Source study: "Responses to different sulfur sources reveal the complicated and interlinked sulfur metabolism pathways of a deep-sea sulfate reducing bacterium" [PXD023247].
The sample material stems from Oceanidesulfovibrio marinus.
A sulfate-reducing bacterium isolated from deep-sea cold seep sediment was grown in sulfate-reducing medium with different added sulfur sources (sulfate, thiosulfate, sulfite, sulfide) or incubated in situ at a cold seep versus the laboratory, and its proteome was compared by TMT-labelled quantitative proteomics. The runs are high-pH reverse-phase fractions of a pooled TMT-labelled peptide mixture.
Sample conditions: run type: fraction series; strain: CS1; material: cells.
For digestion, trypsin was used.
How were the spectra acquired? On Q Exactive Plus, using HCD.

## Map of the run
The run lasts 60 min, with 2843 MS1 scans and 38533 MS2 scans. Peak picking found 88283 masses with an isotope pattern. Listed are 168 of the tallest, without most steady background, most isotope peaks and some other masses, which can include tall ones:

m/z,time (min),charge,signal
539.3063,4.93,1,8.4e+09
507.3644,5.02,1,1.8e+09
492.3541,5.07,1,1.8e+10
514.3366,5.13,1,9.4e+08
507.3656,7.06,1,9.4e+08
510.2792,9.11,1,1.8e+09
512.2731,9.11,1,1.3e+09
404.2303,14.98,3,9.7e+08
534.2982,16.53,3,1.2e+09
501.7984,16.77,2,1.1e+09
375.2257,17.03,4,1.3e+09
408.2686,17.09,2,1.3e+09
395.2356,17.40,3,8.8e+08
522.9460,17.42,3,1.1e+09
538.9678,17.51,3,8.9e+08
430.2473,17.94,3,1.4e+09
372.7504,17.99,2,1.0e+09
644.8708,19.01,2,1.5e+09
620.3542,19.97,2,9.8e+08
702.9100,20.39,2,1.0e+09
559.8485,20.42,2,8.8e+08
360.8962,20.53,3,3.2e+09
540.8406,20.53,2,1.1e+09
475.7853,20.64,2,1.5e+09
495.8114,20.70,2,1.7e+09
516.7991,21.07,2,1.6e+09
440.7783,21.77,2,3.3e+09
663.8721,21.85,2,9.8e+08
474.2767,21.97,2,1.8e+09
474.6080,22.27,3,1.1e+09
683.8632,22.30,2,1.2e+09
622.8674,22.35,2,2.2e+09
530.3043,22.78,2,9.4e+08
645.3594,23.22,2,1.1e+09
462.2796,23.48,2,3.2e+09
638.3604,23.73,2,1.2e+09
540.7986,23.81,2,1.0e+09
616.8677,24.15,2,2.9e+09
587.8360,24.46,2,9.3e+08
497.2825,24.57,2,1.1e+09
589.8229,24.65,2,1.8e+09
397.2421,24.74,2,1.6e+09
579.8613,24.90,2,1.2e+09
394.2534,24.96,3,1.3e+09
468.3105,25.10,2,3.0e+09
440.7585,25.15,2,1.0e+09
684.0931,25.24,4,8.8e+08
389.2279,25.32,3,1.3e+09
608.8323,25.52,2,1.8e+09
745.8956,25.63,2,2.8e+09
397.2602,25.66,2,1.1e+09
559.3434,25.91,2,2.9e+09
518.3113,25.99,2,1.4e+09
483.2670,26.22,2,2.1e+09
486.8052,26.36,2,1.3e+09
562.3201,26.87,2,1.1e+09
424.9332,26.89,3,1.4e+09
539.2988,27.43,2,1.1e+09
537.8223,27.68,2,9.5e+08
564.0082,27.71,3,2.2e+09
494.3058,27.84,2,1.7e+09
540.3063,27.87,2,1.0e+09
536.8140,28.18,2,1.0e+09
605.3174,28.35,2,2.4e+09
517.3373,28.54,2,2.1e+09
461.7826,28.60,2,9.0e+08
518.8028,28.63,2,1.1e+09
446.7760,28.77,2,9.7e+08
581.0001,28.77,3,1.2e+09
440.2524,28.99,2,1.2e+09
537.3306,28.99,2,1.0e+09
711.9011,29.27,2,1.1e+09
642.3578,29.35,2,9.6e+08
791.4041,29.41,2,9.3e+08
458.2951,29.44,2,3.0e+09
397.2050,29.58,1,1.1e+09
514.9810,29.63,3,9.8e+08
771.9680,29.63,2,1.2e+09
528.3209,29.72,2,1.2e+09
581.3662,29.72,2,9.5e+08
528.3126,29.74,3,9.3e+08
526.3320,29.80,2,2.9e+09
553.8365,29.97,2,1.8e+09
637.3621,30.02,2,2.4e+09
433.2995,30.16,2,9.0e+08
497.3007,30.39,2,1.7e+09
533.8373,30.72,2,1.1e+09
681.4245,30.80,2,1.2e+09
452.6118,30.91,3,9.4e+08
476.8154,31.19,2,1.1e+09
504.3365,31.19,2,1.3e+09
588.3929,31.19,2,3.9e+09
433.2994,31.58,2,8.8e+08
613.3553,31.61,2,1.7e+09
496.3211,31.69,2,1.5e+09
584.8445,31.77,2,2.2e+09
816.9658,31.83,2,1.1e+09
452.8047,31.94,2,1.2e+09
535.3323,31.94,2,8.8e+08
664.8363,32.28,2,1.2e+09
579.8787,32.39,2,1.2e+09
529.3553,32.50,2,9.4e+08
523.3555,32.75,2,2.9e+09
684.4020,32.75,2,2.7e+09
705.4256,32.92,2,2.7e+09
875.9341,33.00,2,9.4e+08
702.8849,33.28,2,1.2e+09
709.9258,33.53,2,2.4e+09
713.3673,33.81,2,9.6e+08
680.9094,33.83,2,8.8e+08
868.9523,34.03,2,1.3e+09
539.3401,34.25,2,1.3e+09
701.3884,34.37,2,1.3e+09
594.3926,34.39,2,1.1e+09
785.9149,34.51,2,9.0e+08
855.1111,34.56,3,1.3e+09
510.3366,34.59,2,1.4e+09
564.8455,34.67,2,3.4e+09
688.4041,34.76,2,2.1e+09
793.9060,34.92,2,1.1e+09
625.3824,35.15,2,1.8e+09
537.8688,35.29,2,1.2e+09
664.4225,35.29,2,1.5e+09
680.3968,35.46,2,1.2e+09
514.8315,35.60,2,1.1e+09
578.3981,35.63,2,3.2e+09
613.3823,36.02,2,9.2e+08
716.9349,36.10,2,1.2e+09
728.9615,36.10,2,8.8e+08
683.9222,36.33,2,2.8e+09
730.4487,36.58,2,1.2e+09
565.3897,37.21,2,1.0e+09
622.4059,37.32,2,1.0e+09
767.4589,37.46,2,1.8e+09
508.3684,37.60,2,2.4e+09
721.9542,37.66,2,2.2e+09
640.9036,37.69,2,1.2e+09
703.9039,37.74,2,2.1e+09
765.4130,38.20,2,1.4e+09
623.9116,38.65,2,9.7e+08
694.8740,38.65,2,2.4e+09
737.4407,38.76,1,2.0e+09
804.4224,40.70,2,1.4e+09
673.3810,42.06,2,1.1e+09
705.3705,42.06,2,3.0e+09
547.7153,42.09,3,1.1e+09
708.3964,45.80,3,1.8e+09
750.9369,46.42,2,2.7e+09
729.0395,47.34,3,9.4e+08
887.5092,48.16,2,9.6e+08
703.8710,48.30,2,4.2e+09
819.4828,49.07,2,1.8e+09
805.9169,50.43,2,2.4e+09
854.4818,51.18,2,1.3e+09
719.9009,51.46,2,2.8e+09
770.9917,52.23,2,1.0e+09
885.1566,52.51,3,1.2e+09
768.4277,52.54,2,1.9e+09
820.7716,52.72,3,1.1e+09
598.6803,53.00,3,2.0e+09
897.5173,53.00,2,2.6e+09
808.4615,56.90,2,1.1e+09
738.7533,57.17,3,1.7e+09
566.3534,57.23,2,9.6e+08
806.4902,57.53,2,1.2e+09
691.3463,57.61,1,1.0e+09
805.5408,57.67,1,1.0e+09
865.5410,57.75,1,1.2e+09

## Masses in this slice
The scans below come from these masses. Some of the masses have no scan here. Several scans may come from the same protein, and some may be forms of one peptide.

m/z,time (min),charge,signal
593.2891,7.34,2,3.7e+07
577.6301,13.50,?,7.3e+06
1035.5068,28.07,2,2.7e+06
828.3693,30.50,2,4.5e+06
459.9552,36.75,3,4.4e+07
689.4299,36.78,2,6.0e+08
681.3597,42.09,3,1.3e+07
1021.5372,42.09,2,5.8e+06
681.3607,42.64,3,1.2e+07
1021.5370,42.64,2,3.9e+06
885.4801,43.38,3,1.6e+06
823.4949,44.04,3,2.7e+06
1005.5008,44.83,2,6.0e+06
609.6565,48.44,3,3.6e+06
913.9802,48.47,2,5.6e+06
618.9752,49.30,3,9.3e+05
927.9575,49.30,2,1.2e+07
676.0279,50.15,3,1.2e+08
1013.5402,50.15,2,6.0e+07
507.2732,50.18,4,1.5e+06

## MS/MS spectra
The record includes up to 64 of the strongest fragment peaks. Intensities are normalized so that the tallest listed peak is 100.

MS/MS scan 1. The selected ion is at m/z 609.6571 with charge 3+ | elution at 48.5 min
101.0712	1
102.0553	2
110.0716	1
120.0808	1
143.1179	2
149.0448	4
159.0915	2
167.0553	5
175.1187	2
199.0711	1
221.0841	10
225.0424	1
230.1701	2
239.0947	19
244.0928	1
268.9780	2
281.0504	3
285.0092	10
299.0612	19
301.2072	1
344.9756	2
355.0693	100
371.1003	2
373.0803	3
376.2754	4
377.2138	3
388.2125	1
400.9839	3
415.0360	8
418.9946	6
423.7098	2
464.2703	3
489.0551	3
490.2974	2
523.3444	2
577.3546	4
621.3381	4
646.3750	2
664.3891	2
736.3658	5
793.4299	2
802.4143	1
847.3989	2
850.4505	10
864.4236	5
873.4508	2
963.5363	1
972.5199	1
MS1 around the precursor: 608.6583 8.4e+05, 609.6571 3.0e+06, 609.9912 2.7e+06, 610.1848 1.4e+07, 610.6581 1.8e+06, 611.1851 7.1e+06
Rank 1: [+229.1629]-AYLSEGIQDMLTTR, high, 99%
Source protein: VCBS repeat-containing protein (E8L03_15220, A0ABX6NKH0)
Labelled peaks: 101.0712 = immonium Q; 102.0553 = immonium E; 175.1187 = y1+; 230.1701 = tag ion; 301.2072 = b1+; 377.2138 = y3+; 423.7098 = y7-H2O++; 464.2703 = b2+; 490.2974 = y4+; 577.3546 = b3+; 621.3381 = y5+; 646.3750 = b4-H2O+; 664.3891 = b4+; 736.3658 = y6+; 793.4299 = b5+; 847.3989 = y7-NH3+; 850.4505 = b6+; 864.4236 = y7+; 963.5363 = b7+

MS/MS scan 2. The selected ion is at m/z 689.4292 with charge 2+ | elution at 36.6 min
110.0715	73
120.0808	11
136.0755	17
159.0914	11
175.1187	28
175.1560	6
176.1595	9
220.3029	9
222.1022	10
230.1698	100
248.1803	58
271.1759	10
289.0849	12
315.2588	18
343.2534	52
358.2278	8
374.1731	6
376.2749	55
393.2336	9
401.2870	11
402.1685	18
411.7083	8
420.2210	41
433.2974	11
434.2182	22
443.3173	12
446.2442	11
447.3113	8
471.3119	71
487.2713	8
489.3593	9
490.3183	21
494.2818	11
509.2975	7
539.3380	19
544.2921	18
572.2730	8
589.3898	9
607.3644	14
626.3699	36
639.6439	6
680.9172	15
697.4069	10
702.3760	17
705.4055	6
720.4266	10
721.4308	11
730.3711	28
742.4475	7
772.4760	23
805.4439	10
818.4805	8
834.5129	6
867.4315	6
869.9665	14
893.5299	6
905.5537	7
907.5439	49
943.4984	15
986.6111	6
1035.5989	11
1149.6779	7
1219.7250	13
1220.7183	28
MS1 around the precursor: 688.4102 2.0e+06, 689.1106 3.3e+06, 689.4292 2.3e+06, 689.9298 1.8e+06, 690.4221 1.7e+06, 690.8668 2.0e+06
Rank 1: [+229.1629]-LQPLASYK[+229.1629], high, 99%
Source protein: VCBS repeat-containing protein (E8L03_15220, A0ABX6NKH0)
Labelled peaks: 136.0755 = immonium Y; 230.1698 = tag ion; 315.2588 = a1+; 343.2534 = b1+; 376.2749 = y1+; 443.3173 = a2+; 471.3119 = b2+; 509.2975 = y7-H2O++; 539.3380 = y2+; 626.3699 = y3+; 680.9172 = precursor-NH3++; 697.4069 = y4+; 907.5439 = y6+; 1035.5989 = y7+

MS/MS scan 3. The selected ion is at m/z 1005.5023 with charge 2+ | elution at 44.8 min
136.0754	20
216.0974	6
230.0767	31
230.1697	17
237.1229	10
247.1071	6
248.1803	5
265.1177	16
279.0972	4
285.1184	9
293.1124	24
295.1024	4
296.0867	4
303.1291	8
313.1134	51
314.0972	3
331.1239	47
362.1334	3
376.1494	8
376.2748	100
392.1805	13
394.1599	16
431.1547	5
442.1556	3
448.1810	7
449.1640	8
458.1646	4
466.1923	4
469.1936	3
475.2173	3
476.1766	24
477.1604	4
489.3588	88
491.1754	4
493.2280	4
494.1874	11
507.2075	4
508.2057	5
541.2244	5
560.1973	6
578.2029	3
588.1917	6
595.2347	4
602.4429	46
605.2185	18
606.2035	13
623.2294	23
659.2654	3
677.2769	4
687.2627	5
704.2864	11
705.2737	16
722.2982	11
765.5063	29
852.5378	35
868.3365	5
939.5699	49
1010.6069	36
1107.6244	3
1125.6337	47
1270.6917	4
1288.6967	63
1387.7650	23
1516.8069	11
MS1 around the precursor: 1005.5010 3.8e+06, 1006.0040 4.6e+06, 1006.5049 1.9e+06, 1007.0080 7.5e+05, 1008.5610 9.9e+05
Rank 1: DNTYEVYDASSYILK[+229.1629], high, 99%
Source protein: VCBS repeat-containing protein (E8L03_15220, A0ABX6NKH0)
Labelled peaks: 136.0754 = immonium Y; 216.0974 = internal-NT; 230.0767 = b2+; 230.1697 = tag ion; 237.1229 = internal-TY-CO; 247.1071 = internal-TY-H2O; 265.1177 = internal-TY; 279.0972 = internal-YD; 293.1124 = internal-YE; 303.1291 = a3+; 313.1134 = b3-H2O+; 314.0972 = b3-NH3+; 331.1239 = b3+; 376.1494 = internal-TYE-H2O; 376.2748 = y1+; 392.1805 = internal-YEV; 394.1599 = internal-TYE; 466.1923 = a4+; 476.1766 = b4-H2O+; 477.1604 = b4-NH3+; 489.3588 = y2+; 493.2280 = internal-TYEV; 494.1874 = b4+; 507.2075 = internal-EVYD; 508.2057 = internal-NTYE; 595.2347 = a5+; 602.4429 = y3+; 605.2185 = b5-H2O+; 606.2035 = b5-NH3+; 623.2294 = b5+; 704.2864 = b6-H2O+; 705.2737 = b6-NH3+; 722.2982 = b6+; 765.5063 = y4+; 852.5378 = y5+; 868.3365 = b7-NH3+; 939.5699 = y6+; 1010.6069 = y7+; 1107.6244 = y8-H2O+; 1125.6337 = y8+; 1270.6917 = y9-H2O+; 1288.6967 = y9+; 1387.7650 = y10+; 1516.8069 = y11+

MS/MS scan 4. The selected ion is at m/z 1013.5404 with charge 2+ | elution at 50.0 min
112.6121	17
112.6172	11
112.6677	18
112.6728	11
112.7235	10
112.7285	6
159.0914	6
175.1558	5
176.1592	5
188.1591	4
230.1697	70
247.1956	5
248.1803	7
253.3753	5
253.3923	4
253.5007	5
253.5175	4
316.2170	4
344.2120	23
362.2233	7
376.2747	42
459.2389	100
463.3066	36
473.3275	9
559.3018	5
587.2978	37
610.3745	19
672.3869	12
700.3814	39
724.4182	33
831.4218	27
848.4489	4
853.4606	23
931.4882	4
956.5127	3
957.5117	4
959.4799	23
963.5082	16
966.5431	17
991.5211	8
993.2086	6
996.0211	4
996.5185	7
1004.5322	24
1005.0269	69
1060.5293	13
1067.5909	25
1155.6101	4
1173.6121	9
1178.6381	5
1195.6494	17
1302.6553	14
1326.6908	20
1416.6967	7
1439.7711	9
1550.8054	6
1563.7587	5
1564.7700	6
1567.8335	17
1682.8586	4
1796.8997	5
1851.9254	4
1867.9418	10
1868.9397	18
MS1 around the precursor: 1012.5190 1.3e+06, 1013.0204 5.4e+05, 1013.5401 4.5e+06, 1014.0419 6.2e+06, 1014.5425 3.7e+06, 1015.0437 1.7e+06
Rank 1: [+229.1629]-NDQLMQTLENFSK[+229.1629], high, 99%
Source protein: VCBS repeat-containing protein (E8L03_15220, A0ABX6NKH0)
Labelled peaks: 230.1697 = tag ion; 316.2170 = a1+; 344.2120 = b1+; 376.2747 = y1+; 459.2389 = b2+; 463.3066 = y2+; 559.3018 = a3+; 587.2978 = b3+; 610.3745 = y3+; 672.3869 = a4+; 700.3814 = b4+; 724.4182 = y4+; 831.4218 = b5+; 853.4606 = y5+; 931.4882 = a6+; 959.4799 = b6+; 966.5431 = y6+; 1004.5322 = precursor-H2O++; 1005.0269 = precursor-NH3++; 1060.5293 = b7+; 1067.5909 = y7+; 1155.6101 = b8-H2O+; 1173.6121 = b8+; 1195.6494 = y8+; 1302.6553 = b9+; 1326.6908 = y9+; 1416.6967 = b10+; 1439.7711 = y10+; 1550.8054 = y11-NH3+; 1563.7587 = b11+; 1564.7700 = b11+ isotope; 1567.8335 = y11+; 1682.8586 = y12+

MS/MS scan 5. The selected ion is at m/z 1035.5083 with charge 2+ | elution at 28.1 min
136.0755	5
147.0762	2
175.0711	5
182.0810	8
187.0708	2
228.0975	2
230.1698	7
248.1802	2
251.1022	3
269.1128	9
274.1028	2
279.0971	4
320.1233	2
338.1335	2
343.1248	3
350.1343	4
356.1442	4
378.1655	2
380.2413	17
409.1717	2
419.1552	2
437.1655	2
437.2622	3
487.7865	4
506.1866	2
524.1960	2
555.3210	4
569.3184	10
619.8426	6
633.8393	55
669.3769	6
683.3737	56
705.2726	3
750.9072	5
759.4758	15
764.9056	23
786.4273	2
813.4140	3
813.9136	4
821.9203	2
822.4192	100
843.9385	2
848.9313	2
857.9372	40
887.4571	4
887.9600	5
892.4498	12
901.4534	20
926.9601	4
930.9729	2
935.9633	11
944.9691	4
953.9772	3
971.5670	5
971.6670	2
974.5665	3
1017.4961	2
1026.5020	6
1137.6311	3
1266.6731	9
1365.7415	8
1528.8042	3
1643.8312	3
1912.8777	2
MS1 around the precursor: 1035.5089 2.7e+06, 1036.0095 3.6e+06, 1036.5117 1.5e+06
Rank 1: [+229.1629]-GK[+229.1629]DNTYEVYDASSY, high, 99%
Source protein: VCBS repeat-containing protein (E8L03_15220, A0ABX6NKH0)
Labelled peaks: 136.0755 = immonium Y; 147.0762 = internal-SS-CO; 175.0711 = internal-SS; 182.0810 = y1+; 187.0708 = internal-DA; 230.1698 = tag ion; 251.1022 = y2-H2O+; 269.1128 = y2+; 274.1028 = internal-DAS; 279.0971 = internal-YD; 338.1335 = y3-H2O+; 350.1343 = internal-YDA; 356.1442 = y3+; 378.1655 = internal-VYD; 409.1717 = y4-H2O+; 437.1655 = internal-YDAS; 524.1960 = y5-H2O+; 633.8393 = b7++; 683.3737 = b8++; 705.2726 = y6+; 759.4758 = b3+; 764.9056 = b9++; 813.4140 = b10-H2O++; 813.9136 = b10-NH3++; 822.4192 = b10++; 848.9313 = b11-H2O++; 857.9372 = b11++; 892.4498 = b12-H2O++; 901.4534 = b12++; 935.9633 = b13-H2O++; 944.9691 = b13++; 974.5665 = b5+; 1026.5020 = precursor-H2O++; 1137.6311 = b6+; 1266.6731 = b7+; 1365.7415 = b8+; 1528.8042 = b9+; 1643.8312 = b10+

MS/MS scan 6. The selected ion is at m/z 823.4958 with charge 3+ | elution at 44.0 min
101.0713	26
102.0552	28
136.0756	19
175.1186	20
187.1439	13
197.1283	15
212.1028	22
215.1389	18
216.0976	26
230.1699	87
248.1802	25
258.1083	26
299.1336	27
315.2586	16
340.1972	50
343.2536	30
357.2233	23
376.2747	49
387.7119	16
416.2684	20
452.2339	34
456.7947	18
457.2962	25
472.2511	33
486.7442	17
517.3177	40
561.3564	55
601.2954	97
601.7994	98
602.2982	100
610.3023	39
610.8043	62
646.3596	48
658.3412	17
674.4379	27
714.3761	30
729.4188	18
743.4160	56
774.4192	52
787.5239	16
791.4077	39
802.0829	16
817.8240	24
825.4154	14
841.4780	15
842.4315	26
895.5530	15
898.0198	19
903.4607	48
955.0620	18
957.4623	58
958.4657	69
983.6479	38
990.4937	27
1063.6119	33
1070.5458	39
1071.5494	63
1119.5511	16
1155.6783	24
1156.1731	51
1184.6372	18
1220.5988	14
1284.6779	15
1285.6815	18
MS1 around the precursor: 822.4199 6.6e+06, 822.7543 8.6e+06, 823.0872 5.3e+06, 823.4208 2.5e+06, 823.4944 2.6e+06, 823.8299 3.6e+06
Rank 1: [+229.1629]-INVVTRPPSYEPVLIGQK[+229.1629], fairly high, 90%
Source protein: VCBS repeat-containing protein (E8L03_15220, A0ABX6NKH0)
Labelled peaks: 101.0713 = immonium Q; 102.0552 = immonium E; 136.0756 = immonium Y; 230.1699 = tag ion; 315.2586 = a1+; 343.2536 = b1+; 357.2233 = internal-VTR; 376.2747 = y1+; 456.7947 = b6++; 457.2962 = b2+; 561.3564 = y3+; 674.4379 = y4+; 743.4160 = b11++; 787.5239 = y5+; 817.8240 = precursor-NH3+++; 841.4780 = b13++; 895.5530 = b6-NH3+; 898.0198 = b14++; 983.6479 = y7+; 1063.6119 = y17++

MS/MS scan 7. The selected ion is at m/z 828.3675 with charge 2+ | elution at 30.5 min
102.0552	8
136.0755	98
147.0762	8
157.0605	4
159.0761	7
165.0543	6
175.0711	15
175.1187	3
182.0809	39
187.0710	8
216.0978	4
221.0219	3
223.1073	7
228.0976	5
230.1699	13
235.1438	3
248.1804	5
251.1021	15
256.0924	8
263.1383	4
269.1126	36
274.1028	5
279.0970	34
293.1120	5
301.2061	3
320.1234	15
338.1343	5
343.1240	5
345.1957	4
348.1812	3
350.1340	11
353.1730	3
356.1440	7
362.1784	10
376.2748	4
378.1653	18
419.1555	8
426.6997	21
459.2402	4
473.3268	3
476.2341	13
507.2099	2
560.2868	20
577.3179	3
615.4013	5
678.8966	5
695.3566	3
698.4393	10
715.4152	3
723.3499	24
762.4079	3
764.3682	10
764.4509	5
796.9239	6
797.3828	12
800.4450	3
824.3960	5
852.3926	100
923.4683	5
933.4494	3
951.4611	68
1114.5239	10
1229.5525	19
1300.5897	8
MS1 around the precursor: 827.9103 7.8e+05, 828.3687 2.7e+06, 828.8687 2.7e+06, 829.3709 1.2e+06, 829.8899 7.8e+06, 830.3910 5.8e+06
Compared with scan 5, the neutral mass is about 414.28 Da lighter. The peaks in common include that scan's y1+, y2+ and y3+. Shifted by that mass: that scan's b3+ to 345.1957 (b1+ here), b5+ to 560.2868 (b3+ here), b6+ to 723.3499 (b4+ here), b7+ to 852.3926 (b5+ here), b8+ to 951.4611 (b6+ here).
Rank 1: [+229.1629]-DNTYEVYDASSY, high, 99%
Source protein: VCBS repeat-containing protein (E8L03_15220, A0ABX6NKH0)
Labelled peaks: 102.0552 = immonium E; 136.0755 = immonium Y; 147.0762 = internal-SS-CO; 157.0605 = internal-SS-H2O; 159.0761 = internal-AS; 175.0711 = internal-SS; 182.0809 = y1+; 187.0710 = internal-DA; 216.0978 = internal-NT; 230.1699 = tag ion; 235.1438 = internal-VY-CO; 251.1021 = y2-H2O+; 256.0924 = internal-DAS-H2O; 263.1383 = internal-VY; 269.1126 = y2+; 274.1028 = internal-DAS; 279.0970 = internal-YD; 293.1120 = internal-YE; 338.1343 = y3-H2O+; 345.1957 = b1+; 350.1340 = internal-YDA; 356.1440 = y3+; 378.1653 = internal-VYD; 459.2402 = b2+; 507.2099 = internal-EVYD; 560.2868 = b3+; 695.3566 = a4+; 723.3499 = b4+; 824.3960 = a5+; 852.3926 = b5+; 923.4683 = a6+; 933.4494 = b6-H2O+; 951.4611 = b6+; 1114.5239 = b7+; 1229.5525 = b8+; 1300.5897 = b9+

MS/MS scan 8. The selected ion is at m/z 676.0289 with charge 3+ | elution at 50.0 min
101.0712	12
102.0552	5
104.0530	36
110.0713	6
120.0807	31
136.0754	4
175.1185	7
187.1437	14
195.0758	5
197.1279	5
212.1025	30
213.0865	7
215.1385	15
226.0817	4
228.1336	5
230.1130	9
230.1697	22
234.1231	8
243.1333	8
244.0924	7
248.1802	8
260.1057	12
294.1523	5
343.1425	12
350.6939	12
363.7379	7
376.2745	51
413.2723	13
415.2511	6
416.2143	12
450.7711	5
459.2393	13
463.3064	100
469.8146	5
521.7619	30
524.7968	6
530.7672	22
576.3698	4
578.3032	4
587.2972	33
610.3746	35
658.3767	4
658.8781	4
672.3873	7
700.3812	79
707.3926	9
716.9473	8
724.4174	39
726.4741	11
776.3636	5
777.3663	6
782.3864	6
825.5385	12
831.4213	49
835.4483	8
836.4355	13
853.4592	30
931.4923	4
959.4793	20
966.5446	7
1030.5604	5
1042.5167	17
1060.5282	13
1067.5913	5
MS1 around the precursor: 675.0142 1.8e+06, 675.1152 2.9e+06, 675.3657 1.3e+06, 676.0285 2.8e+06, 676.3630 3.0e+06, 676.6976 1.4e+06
Same neutral mass as scan 4, in a different charge state and at about the same time. Shared peaks include that scan's b7+, y1+, y2+, y3+, y4+, y5+, y6+ and y7+.
Rank 1: [+229.1629]-NDQLMQTLENFSK[+229.1629], high, 99%
Source protein: VCBS repeat-containing protein (E8L03_15220, A0ABX6NKH0)
Labelled peaks: 101.0712 = immonium Q; 102.0552 = immonium E; 104.0530 = immonium M; 120.0807 = immonium F; 187.1437 = internal-TL-CO; 197.1279 = internal-TL-H2O; 212.1025 = internal-QT-H2O; 215.1385 = internal-TL; 230.1130 = internal-QT; 230.1697 = tag ion; 243.1333 = internal-LE; 244.0924 = internal-DQ; 260.1057 = internal-MQ; 376.2745 = y1+; 459.2393 = b2+; 463.3064 = y2+; 587.2972 = b3+; 610.3746 = y3+; 672.3873 = a4+; 700.3812 = b4+; 707.3926 = y4-NH3+; 724.4174 = y4+; 831.4213 = b5+; 835.4483 = y5-H2O+; 836.4355 = y5-NH3+; 853.4592 = y5+; 959.4793 = b6+; 966.5446 = y6+; 1042.5167 = b7-H2O+; 1060.5282 = b7+; 1067.5913 = y7+

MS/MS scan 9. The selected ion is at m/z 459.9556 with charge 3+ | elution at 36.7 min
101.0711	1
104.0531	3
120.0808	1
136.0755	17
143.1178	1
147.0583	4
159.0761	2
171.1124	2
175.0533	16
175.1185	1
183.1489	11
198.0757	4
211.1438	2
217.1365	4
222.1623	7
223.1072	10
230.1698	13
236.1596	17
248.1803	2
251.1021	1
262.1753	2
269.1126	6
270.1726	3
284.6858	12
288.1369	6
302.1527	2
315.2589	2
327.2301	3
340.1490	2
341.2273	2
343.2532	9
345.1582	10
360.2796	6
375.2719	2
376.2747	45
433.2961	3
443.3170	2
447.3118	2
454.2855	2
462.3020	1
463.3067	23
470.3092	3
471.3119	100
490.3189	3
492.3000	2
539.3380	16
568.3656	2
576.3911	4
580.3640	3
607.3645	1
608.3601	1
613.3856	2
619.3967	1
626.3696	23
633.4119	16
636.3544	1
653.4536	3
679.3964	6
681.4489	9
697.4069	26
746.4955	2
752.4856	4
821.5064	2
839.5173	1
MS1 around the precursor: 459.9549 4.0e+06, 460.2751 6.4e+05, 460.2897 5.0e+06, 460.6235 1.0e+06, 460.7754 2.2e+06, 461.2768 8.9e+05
Same neutral mass as scan 2, at another charge and at about the same time. The peaks in common include that scan's b1+, b2+, y1+, y2+, y3+ and y4+.
Rank 1: [+229.1629]-LQPLASYK[+229.1629], high, 99%
Source protein: VCBS repeat-containing protein (E8L03_15220, A0ABX6NKH0)
Labelled peaks: 101.0711 = immonium Q; 136.0755 = immonium Y; 159.0761 = internal-AS; 183.1489 = internal-PL-CO; 211.1438 = internal-PL; 223.1072 = internal-SY-CO; 230.1698 = tag ion; 251.1021 = internal-SY; 270.1726 = y2++; 315.2589 = a1+; 343.2532 = b1+; 376.2747 = y1+; 443.3170 = a2+; 471.3119 = b2+; 539.3380 = y2+; 568.3656 = b3+; 608.3601 = y3-H2O+; 626.3696 = y3+; 653.4536 = a4+; 679.3964 = y4-H2O+; 681.4489 = b4+; 697.4069 = y4+; 752.4856 = b5+; 821.5064 = b6-H2O+; 839.5173 = b6+

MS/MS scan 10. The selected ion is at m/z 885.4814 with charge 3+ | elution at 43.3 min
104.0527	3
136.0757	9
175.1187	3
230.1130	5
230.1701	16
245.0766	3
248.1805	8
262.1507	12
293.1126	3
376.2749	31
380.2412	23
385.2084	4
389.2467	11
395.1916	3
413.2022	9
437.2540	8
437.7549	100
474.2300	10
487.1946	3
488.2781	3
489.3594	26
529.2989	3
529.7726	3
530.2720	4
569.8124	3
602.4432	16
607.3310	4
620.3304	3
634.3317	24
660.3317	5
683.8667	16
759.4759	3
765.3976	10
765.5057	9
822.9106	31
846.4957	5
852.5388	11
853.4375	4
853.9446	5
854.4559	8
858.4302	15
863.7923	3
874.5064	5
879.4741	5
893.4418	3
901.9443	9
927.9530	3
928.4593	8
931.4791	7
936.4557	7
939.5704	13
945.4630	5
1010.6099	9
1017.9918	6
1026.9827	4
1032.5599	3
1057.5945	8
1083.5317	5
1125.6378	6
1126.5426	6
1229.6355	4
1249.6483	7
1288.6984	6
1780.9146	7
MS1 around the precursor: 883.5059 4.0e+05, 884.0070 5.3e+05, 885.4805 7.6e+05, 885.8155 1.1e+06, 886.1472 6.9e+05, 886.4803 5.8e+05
Relative to scan 3, this peptide measures about 644.43 Da heavier. The peaks in common include that scan's y2+, y3+, y4+, y5+, y6+, y7+, y8+ and y9+. Moved by the same mass: that scan's b2+ to 874.5064 (b4+ here).
Rank 1: [+229.1629]-GK[+229.1629]DN[+0.9840]TYEVYDASSYILK[+229.1629], high, 98%
Source protein: VCBS repeat-containing protein (E8L03_15220, A0ABX6NKH0)
Labelled peaks: 136.0757 = immonium Y; 230.1701 = tag ion; 293.1126 = internal-YE; 376.2749 = y1+; 380.2412 = b3++; 437.7549 = b4++; 488.2781 = b5++; 489.3594 = y2+; 569.8124 = b6++; 602.4432 = y3+; 634.3317 = b7++; 683.8667 = b8++; 759.4759 = b3+; 765.3976 = b9++; 765.5057 = y4+; 822.9106 = b10++; 852.5388 = y5+; 858.4302 = b11++; 874.5064 = b4+; 879.4741 = precursor-H2O+++; 901.9443 = b12++; 936.4557 = b13-H2O++; 939.5704 = y6+; 945.4630 = b13++; 1010.6099 = y7+; 1017.9918 = b14-H2O++; 1083.5317 = b15++; 1125.6378 = y8+; 1249.6483 = b7-H2O+; 1288.6984 = y9+; 1780.9146 = y13+

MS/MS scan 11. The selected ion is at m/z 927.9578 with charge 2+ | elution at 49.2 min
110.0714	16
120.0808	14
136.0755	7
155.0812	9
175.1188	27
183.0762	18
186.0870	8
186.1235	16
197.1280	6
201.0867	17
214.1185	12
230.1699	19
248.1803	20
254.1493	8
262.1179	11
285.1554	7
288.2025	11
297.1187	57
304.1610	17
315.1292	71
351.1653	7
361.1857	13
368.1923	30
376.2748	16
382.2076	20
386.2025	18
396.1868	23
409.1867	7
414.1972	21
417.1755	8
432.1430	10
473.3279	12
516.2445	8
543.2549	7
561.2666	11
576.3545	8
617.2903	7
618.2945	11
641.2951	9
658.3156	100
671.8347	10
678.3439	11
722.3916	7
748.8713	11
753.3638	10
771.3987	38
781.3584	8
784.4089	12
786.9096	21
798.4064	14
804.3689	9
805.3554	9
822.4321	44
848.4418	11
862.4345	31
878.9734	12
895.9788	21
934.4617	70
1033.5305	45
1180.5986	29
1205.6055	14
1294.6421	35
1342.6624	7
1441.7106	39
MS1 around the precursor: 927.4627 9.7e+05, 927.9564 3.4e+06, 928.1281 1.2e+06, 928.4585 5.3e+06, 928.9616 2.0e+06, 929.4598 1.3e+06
Rank 1: EANVFNFVYLPQEER, high, 99%
Source protein: VCBS repeat-containing protein (E8L03_15220, A0ABX6NKH0)
Labelled peaks: 120.0808 = immonium F; 136.0755 = immonium Y; 175.1188 = y1+; 183.0762 = b2-H2O+; 186.0870 = internal-AN; 186.1235 = internal-NV-CO; 201.0867 = b2+; 214.1185 = internal-NV; 262.1179 = internal-FN; 285.1554 = internal-ANV; 297.1187 = b3-H2O+; 304.1610 = y2+; 315.1292 = b3+; 361.1857 = internal-NVF; 386.2025 = a4+; 396.1868 = b4-H2O+; 409.1867 = internal-FNF; 414.1972 = b4+; 543.2549 = b5-H2O+; 561.2666 = b5+; 658.3156 = y5+; 771.3987 = y6+; 804.3689 = b7-H2O+; 805.3554 = b7-NH3+; 934.4617 = y7+; 1033.5305 = y8+; 1180.5986 = y9+; 1294.6421 = b11+; 1441.7106 = y11+

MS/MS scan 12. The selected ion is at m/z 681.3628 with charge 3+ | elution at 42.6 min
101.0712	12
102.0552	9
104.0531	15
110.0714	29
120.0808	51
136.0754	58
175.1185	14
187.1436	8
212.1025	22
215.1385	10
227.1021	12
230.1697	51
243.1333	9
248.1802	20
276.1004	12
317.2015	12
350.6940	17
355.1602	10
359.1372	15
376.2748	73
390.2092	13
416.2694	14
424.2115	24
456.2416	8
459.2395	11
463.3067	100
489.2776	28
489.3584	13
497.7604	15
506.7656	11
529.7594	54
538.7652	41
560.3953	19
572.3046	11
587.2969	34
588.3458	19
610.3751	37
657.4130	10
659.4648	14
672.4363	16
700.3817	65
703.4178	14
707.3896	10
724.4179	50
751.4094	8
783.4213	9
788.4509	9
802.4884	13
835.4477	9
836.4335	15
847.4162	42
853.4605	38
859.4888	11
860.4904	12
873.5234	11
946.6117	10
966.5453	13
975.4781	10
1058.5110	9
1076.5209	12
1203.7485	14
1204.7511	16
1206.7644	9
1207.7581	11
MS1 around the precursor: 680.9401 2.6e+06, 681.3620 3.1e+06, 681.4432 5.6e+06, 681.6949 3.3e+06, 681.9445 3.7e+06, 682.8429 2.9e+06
Against scan 4, the neutral mass is about 16.00 Da heavier. Shared peaks include that scan's b3+, b4+, y1+, y2+, y3+, y4+, y5+ and y6+. Moved by the same mass: that scan's b5+ to 847.4162, b6+ to 975.4781, b7+ to 1076.5209.
Rank 1: [+229.1629]-NDQLM[+15.9949]QTLENFSK[+229.1629], high, 99%
Source protein: VCBS repeat-containing protein (E8L03_15220, A0ABX6NKH0)
Labelled peaks: 101.0712 = immonium Q; 102.0552 = immonium E; 104.0531 = immonium M; 120.0808 = immonium F; 187.1436 = internal-TL-CO; 215.1385 = internal-TL; 230.1697 = tag ion; 243.1333 = internal-LE; 276.1004 = internal-M[+15.9949]Q; 376.2748 = y1+; 459.2395 = b2+; 463.3067 = y2+; 587.2969 = b3+; 610.3751 = y3+; 700.3817 = b4+; 707.3896 = y4-NH3+; 724.4179 = y4+; 783.4213 = b5-CH4SO+; 835.4477 = y5-H2O+; 836.4335 = y5-NH3+; 847.4162 = b5+; 853.4605 = y5+; 966.5453 = y6+; 975.4781 = b6+; 1058.5110 = b7-H2O+; 1076.5209 = b7+

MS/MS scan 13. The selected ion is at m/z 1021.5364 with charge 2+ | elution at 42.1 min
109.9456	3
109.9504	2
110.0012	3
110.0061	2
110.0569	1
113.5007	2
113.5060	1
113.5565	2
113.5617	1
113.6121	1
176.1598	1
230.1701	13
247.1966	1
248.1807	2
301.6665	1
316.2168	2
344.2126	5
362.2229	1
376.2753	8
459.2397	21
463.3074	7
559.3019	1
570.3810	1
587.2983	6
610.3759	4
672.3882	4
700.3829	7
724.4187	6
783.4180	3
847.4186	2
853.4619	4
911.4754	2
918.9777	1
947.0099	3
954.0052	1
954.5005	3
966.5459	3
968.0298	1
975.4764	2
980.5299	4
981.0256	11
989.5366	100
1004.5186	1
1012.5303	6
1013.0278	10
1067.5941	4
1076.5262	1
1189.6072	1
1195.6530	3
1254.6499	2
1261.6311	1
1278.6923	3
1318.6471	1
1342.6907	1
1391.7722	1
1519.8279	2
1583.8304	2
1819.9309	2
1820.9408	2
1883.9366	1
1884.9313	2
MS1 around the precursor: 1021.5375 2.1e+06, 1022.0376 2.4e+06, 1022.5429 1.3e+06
Same neutral mass as scan 12, at another charge. Recurring here: that scan's b6+, b7+, y1+, y2+, y3+, y4+, y5+ and y6+.
Rank 1: [+229.1629]-NDQLM[+15.9949]QTLENFSK[+229.1629], high, 99%
Source protein: VCBS repeat-containing protein (E8L03_15220, A0ABX6NKH0)
Labelled peaks: 230.1701 = tag ion; 316.2168 = a1+; 344.2126 = b1+; 376.2753 = y1+; 459.2397 = b2+; 463.3074 = y2+; 559.3019 = a3+; 587.2983 = b3+; 610.3759 = y3+; 672.3882 = a4+; 700.3829 = b4+; 724.4187 = y4+; 783.4180 = y11-H2O++; 847.4186 = b5+; 853.4619 = y5+; 911.4754 = b6-CH4SO+; 966.5459 = y6+; 975.4764 = b6+; 989.5366 = precursor-CH4SO++; 1012.5303 = precursor-H2O++; 1013.0278 = precursor-NH3++; 1067.5941 = y7+; 1076.5262 = b7+; 1189.6072 = b8+; 1195.6530 = y8+; 1254.6499 = b9-CH4SO+; 1278.6923 = y9-CH4SO+; 1318.6471 = b9+; 1342.6907 = y9+; 1391.7722 = y10-CH4SO+; 1519.8279 = y11-CH4SO+; 1583.8304 = y11+

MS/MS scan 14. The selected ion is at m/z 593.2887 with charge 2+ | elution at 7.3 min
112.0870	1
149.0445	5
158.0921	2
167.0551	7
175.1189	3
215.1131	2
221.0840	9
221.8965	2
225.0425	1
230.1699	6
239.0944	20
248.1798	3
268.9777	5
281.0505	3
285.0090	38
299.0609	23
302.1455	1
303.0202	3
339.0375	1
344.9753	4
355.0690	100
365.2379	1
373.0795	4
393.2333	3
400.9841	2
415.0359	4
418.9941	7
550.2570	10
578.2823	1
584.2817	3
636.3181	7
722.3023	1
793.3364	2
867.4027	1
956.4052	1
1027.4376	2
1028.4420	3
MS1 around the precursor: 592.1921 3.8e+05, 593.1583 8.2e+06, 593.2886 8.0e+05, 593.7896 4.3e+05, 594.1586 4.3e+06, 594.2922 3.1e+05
Rank 1: [+229.1629]-YAGDSSGSGR, fairly high, 90%
Source protein: VCBS repeat-containing protein (E8L03_15220, A0ABX6NKH0)
Labelled peaks: 112.0870 = immonium R-NH3; 158.0921 = y1-NH3+; 175.1189 = y1+; 215.1131 = y2-NH3+; 230.1699 = tag ion; 302.1455 = y3-NH3+; 365.2379 = a1+; 393.2333 = b1+; 550.2570 = y6+; 584.2817 = precursor-H2O++; 636.3181 = b4+; 722.3023 = y8+; 793.3364 = y9+; 867.4027 = b7+

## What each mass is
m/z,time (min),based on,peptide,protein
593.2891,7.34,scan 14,[+229.1629]-YAGDSSGSGR,VCBS repeat-containing protein (A0ABX6NKH0)
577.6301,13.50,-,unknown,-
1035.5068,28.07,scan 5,[+229.1629]-GK[+229.1629]DNTYEVYDASSY,VCBS repeat-containing protein (A0ABX6NKH0)
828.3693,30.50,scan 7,[+229.1629]-DNTYEVYDASSY,VCBS repeat-containing protein (A0ABX6NKH0)
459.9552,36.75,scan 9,[+229.1629]-LQPLASYK[+229.1629],VCBS repeat-containing protein (A0ABX6NKH0)
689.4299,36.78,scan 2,[+229.1629]-LQPLASYK[+229.1629],VCBS repeat-containing protein (A0ABX6NKH0)
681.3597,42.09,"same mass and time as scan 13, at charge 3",[+229.1629]-NDQLM[+15.9949]QTLENFSK[+229.1629],VCBS repeat-containing protein (A0ABX6NKH0)
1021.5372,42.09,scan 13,[+229.1629]-NDQLM[+15.9949]QTLENFSK[+229.1629],VCBS repeat-containing protein (A0ABX6NKH0)
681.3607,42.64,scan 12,[+229.1629]-NDQLM[+15.9949]QTLENFSK[+229.1629],VCBS repeat-containing protein (A0ABX6NKH0)
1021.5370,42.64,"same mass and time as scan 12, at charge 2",[+229.1629]-NDQLM[+15.9949]QTLENFSK[+229.1629],VCBS repeat-containing protein (A0ABX6NKH0)
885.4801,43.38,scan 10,[+229.1629]-GK[+229.1629]DN[+0.9840]TYEVYDASSYILK[+229.1629],VCBS repeat-containing protein (A0ABX6NKH0)
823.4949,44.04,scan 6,[+229.1629]-INVVTRPPSYEPVLIGQK[+229.1629],VCBS repeat-containing protein (A0ABX6NKH0)
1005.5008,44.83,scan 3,DNTYEVYDASSYILK[+229.1629],VCBS repeat-containing protein (A0ABX6NKH0)
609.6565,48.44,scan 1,[+229.1629]-AYLSEGIQDMLTTR,VCBS repeat-containing protein (A0ABX6NKH0)
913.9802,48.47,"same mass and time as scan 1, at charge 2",[+229.1629]-AYLSEGIQDMLTTR,VCBS repeat-containing protein (A0ABX6NKH0)
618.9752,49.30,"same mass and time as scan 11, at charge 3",EANVFNFVYLPQEER,VCBS repeat-containing protein (A0ABX6NKH0)
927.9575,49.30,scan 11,EANVFNFVYLPQEER,VCBS repeat-containing protein (A0ABX6NKH0)
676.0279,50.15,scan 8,[+229.1629]-NDQLMQTLENFSK[+229.1629],VCBS repeat-containing protein (A0ABX6NKH0)
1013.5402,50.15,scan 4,[+229.1629]-NDQLMQTLENFSK[+229.1629],VCBS repeat-containing protein (A0ABX6NKH0)
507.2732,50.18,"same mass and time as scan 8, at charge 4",[+229.1629]-NDQLMQTLENFSK[+229.1629],VCBS repeat-containing protein (A0ABX6NKH0)

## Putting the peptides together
- Scans 1, 2, 3, 4, 5, 6, 7, 8, 9, 10, 11, 12, 13 and 14: 10 peptides of VCBS repeat-containing protein (E8L03_15220, A0ABX6NKH0). These scans cover residues 45-58, 133-145, 199-208, 253-260, 294-310, 327-344 and 376-390 of its 570 residues.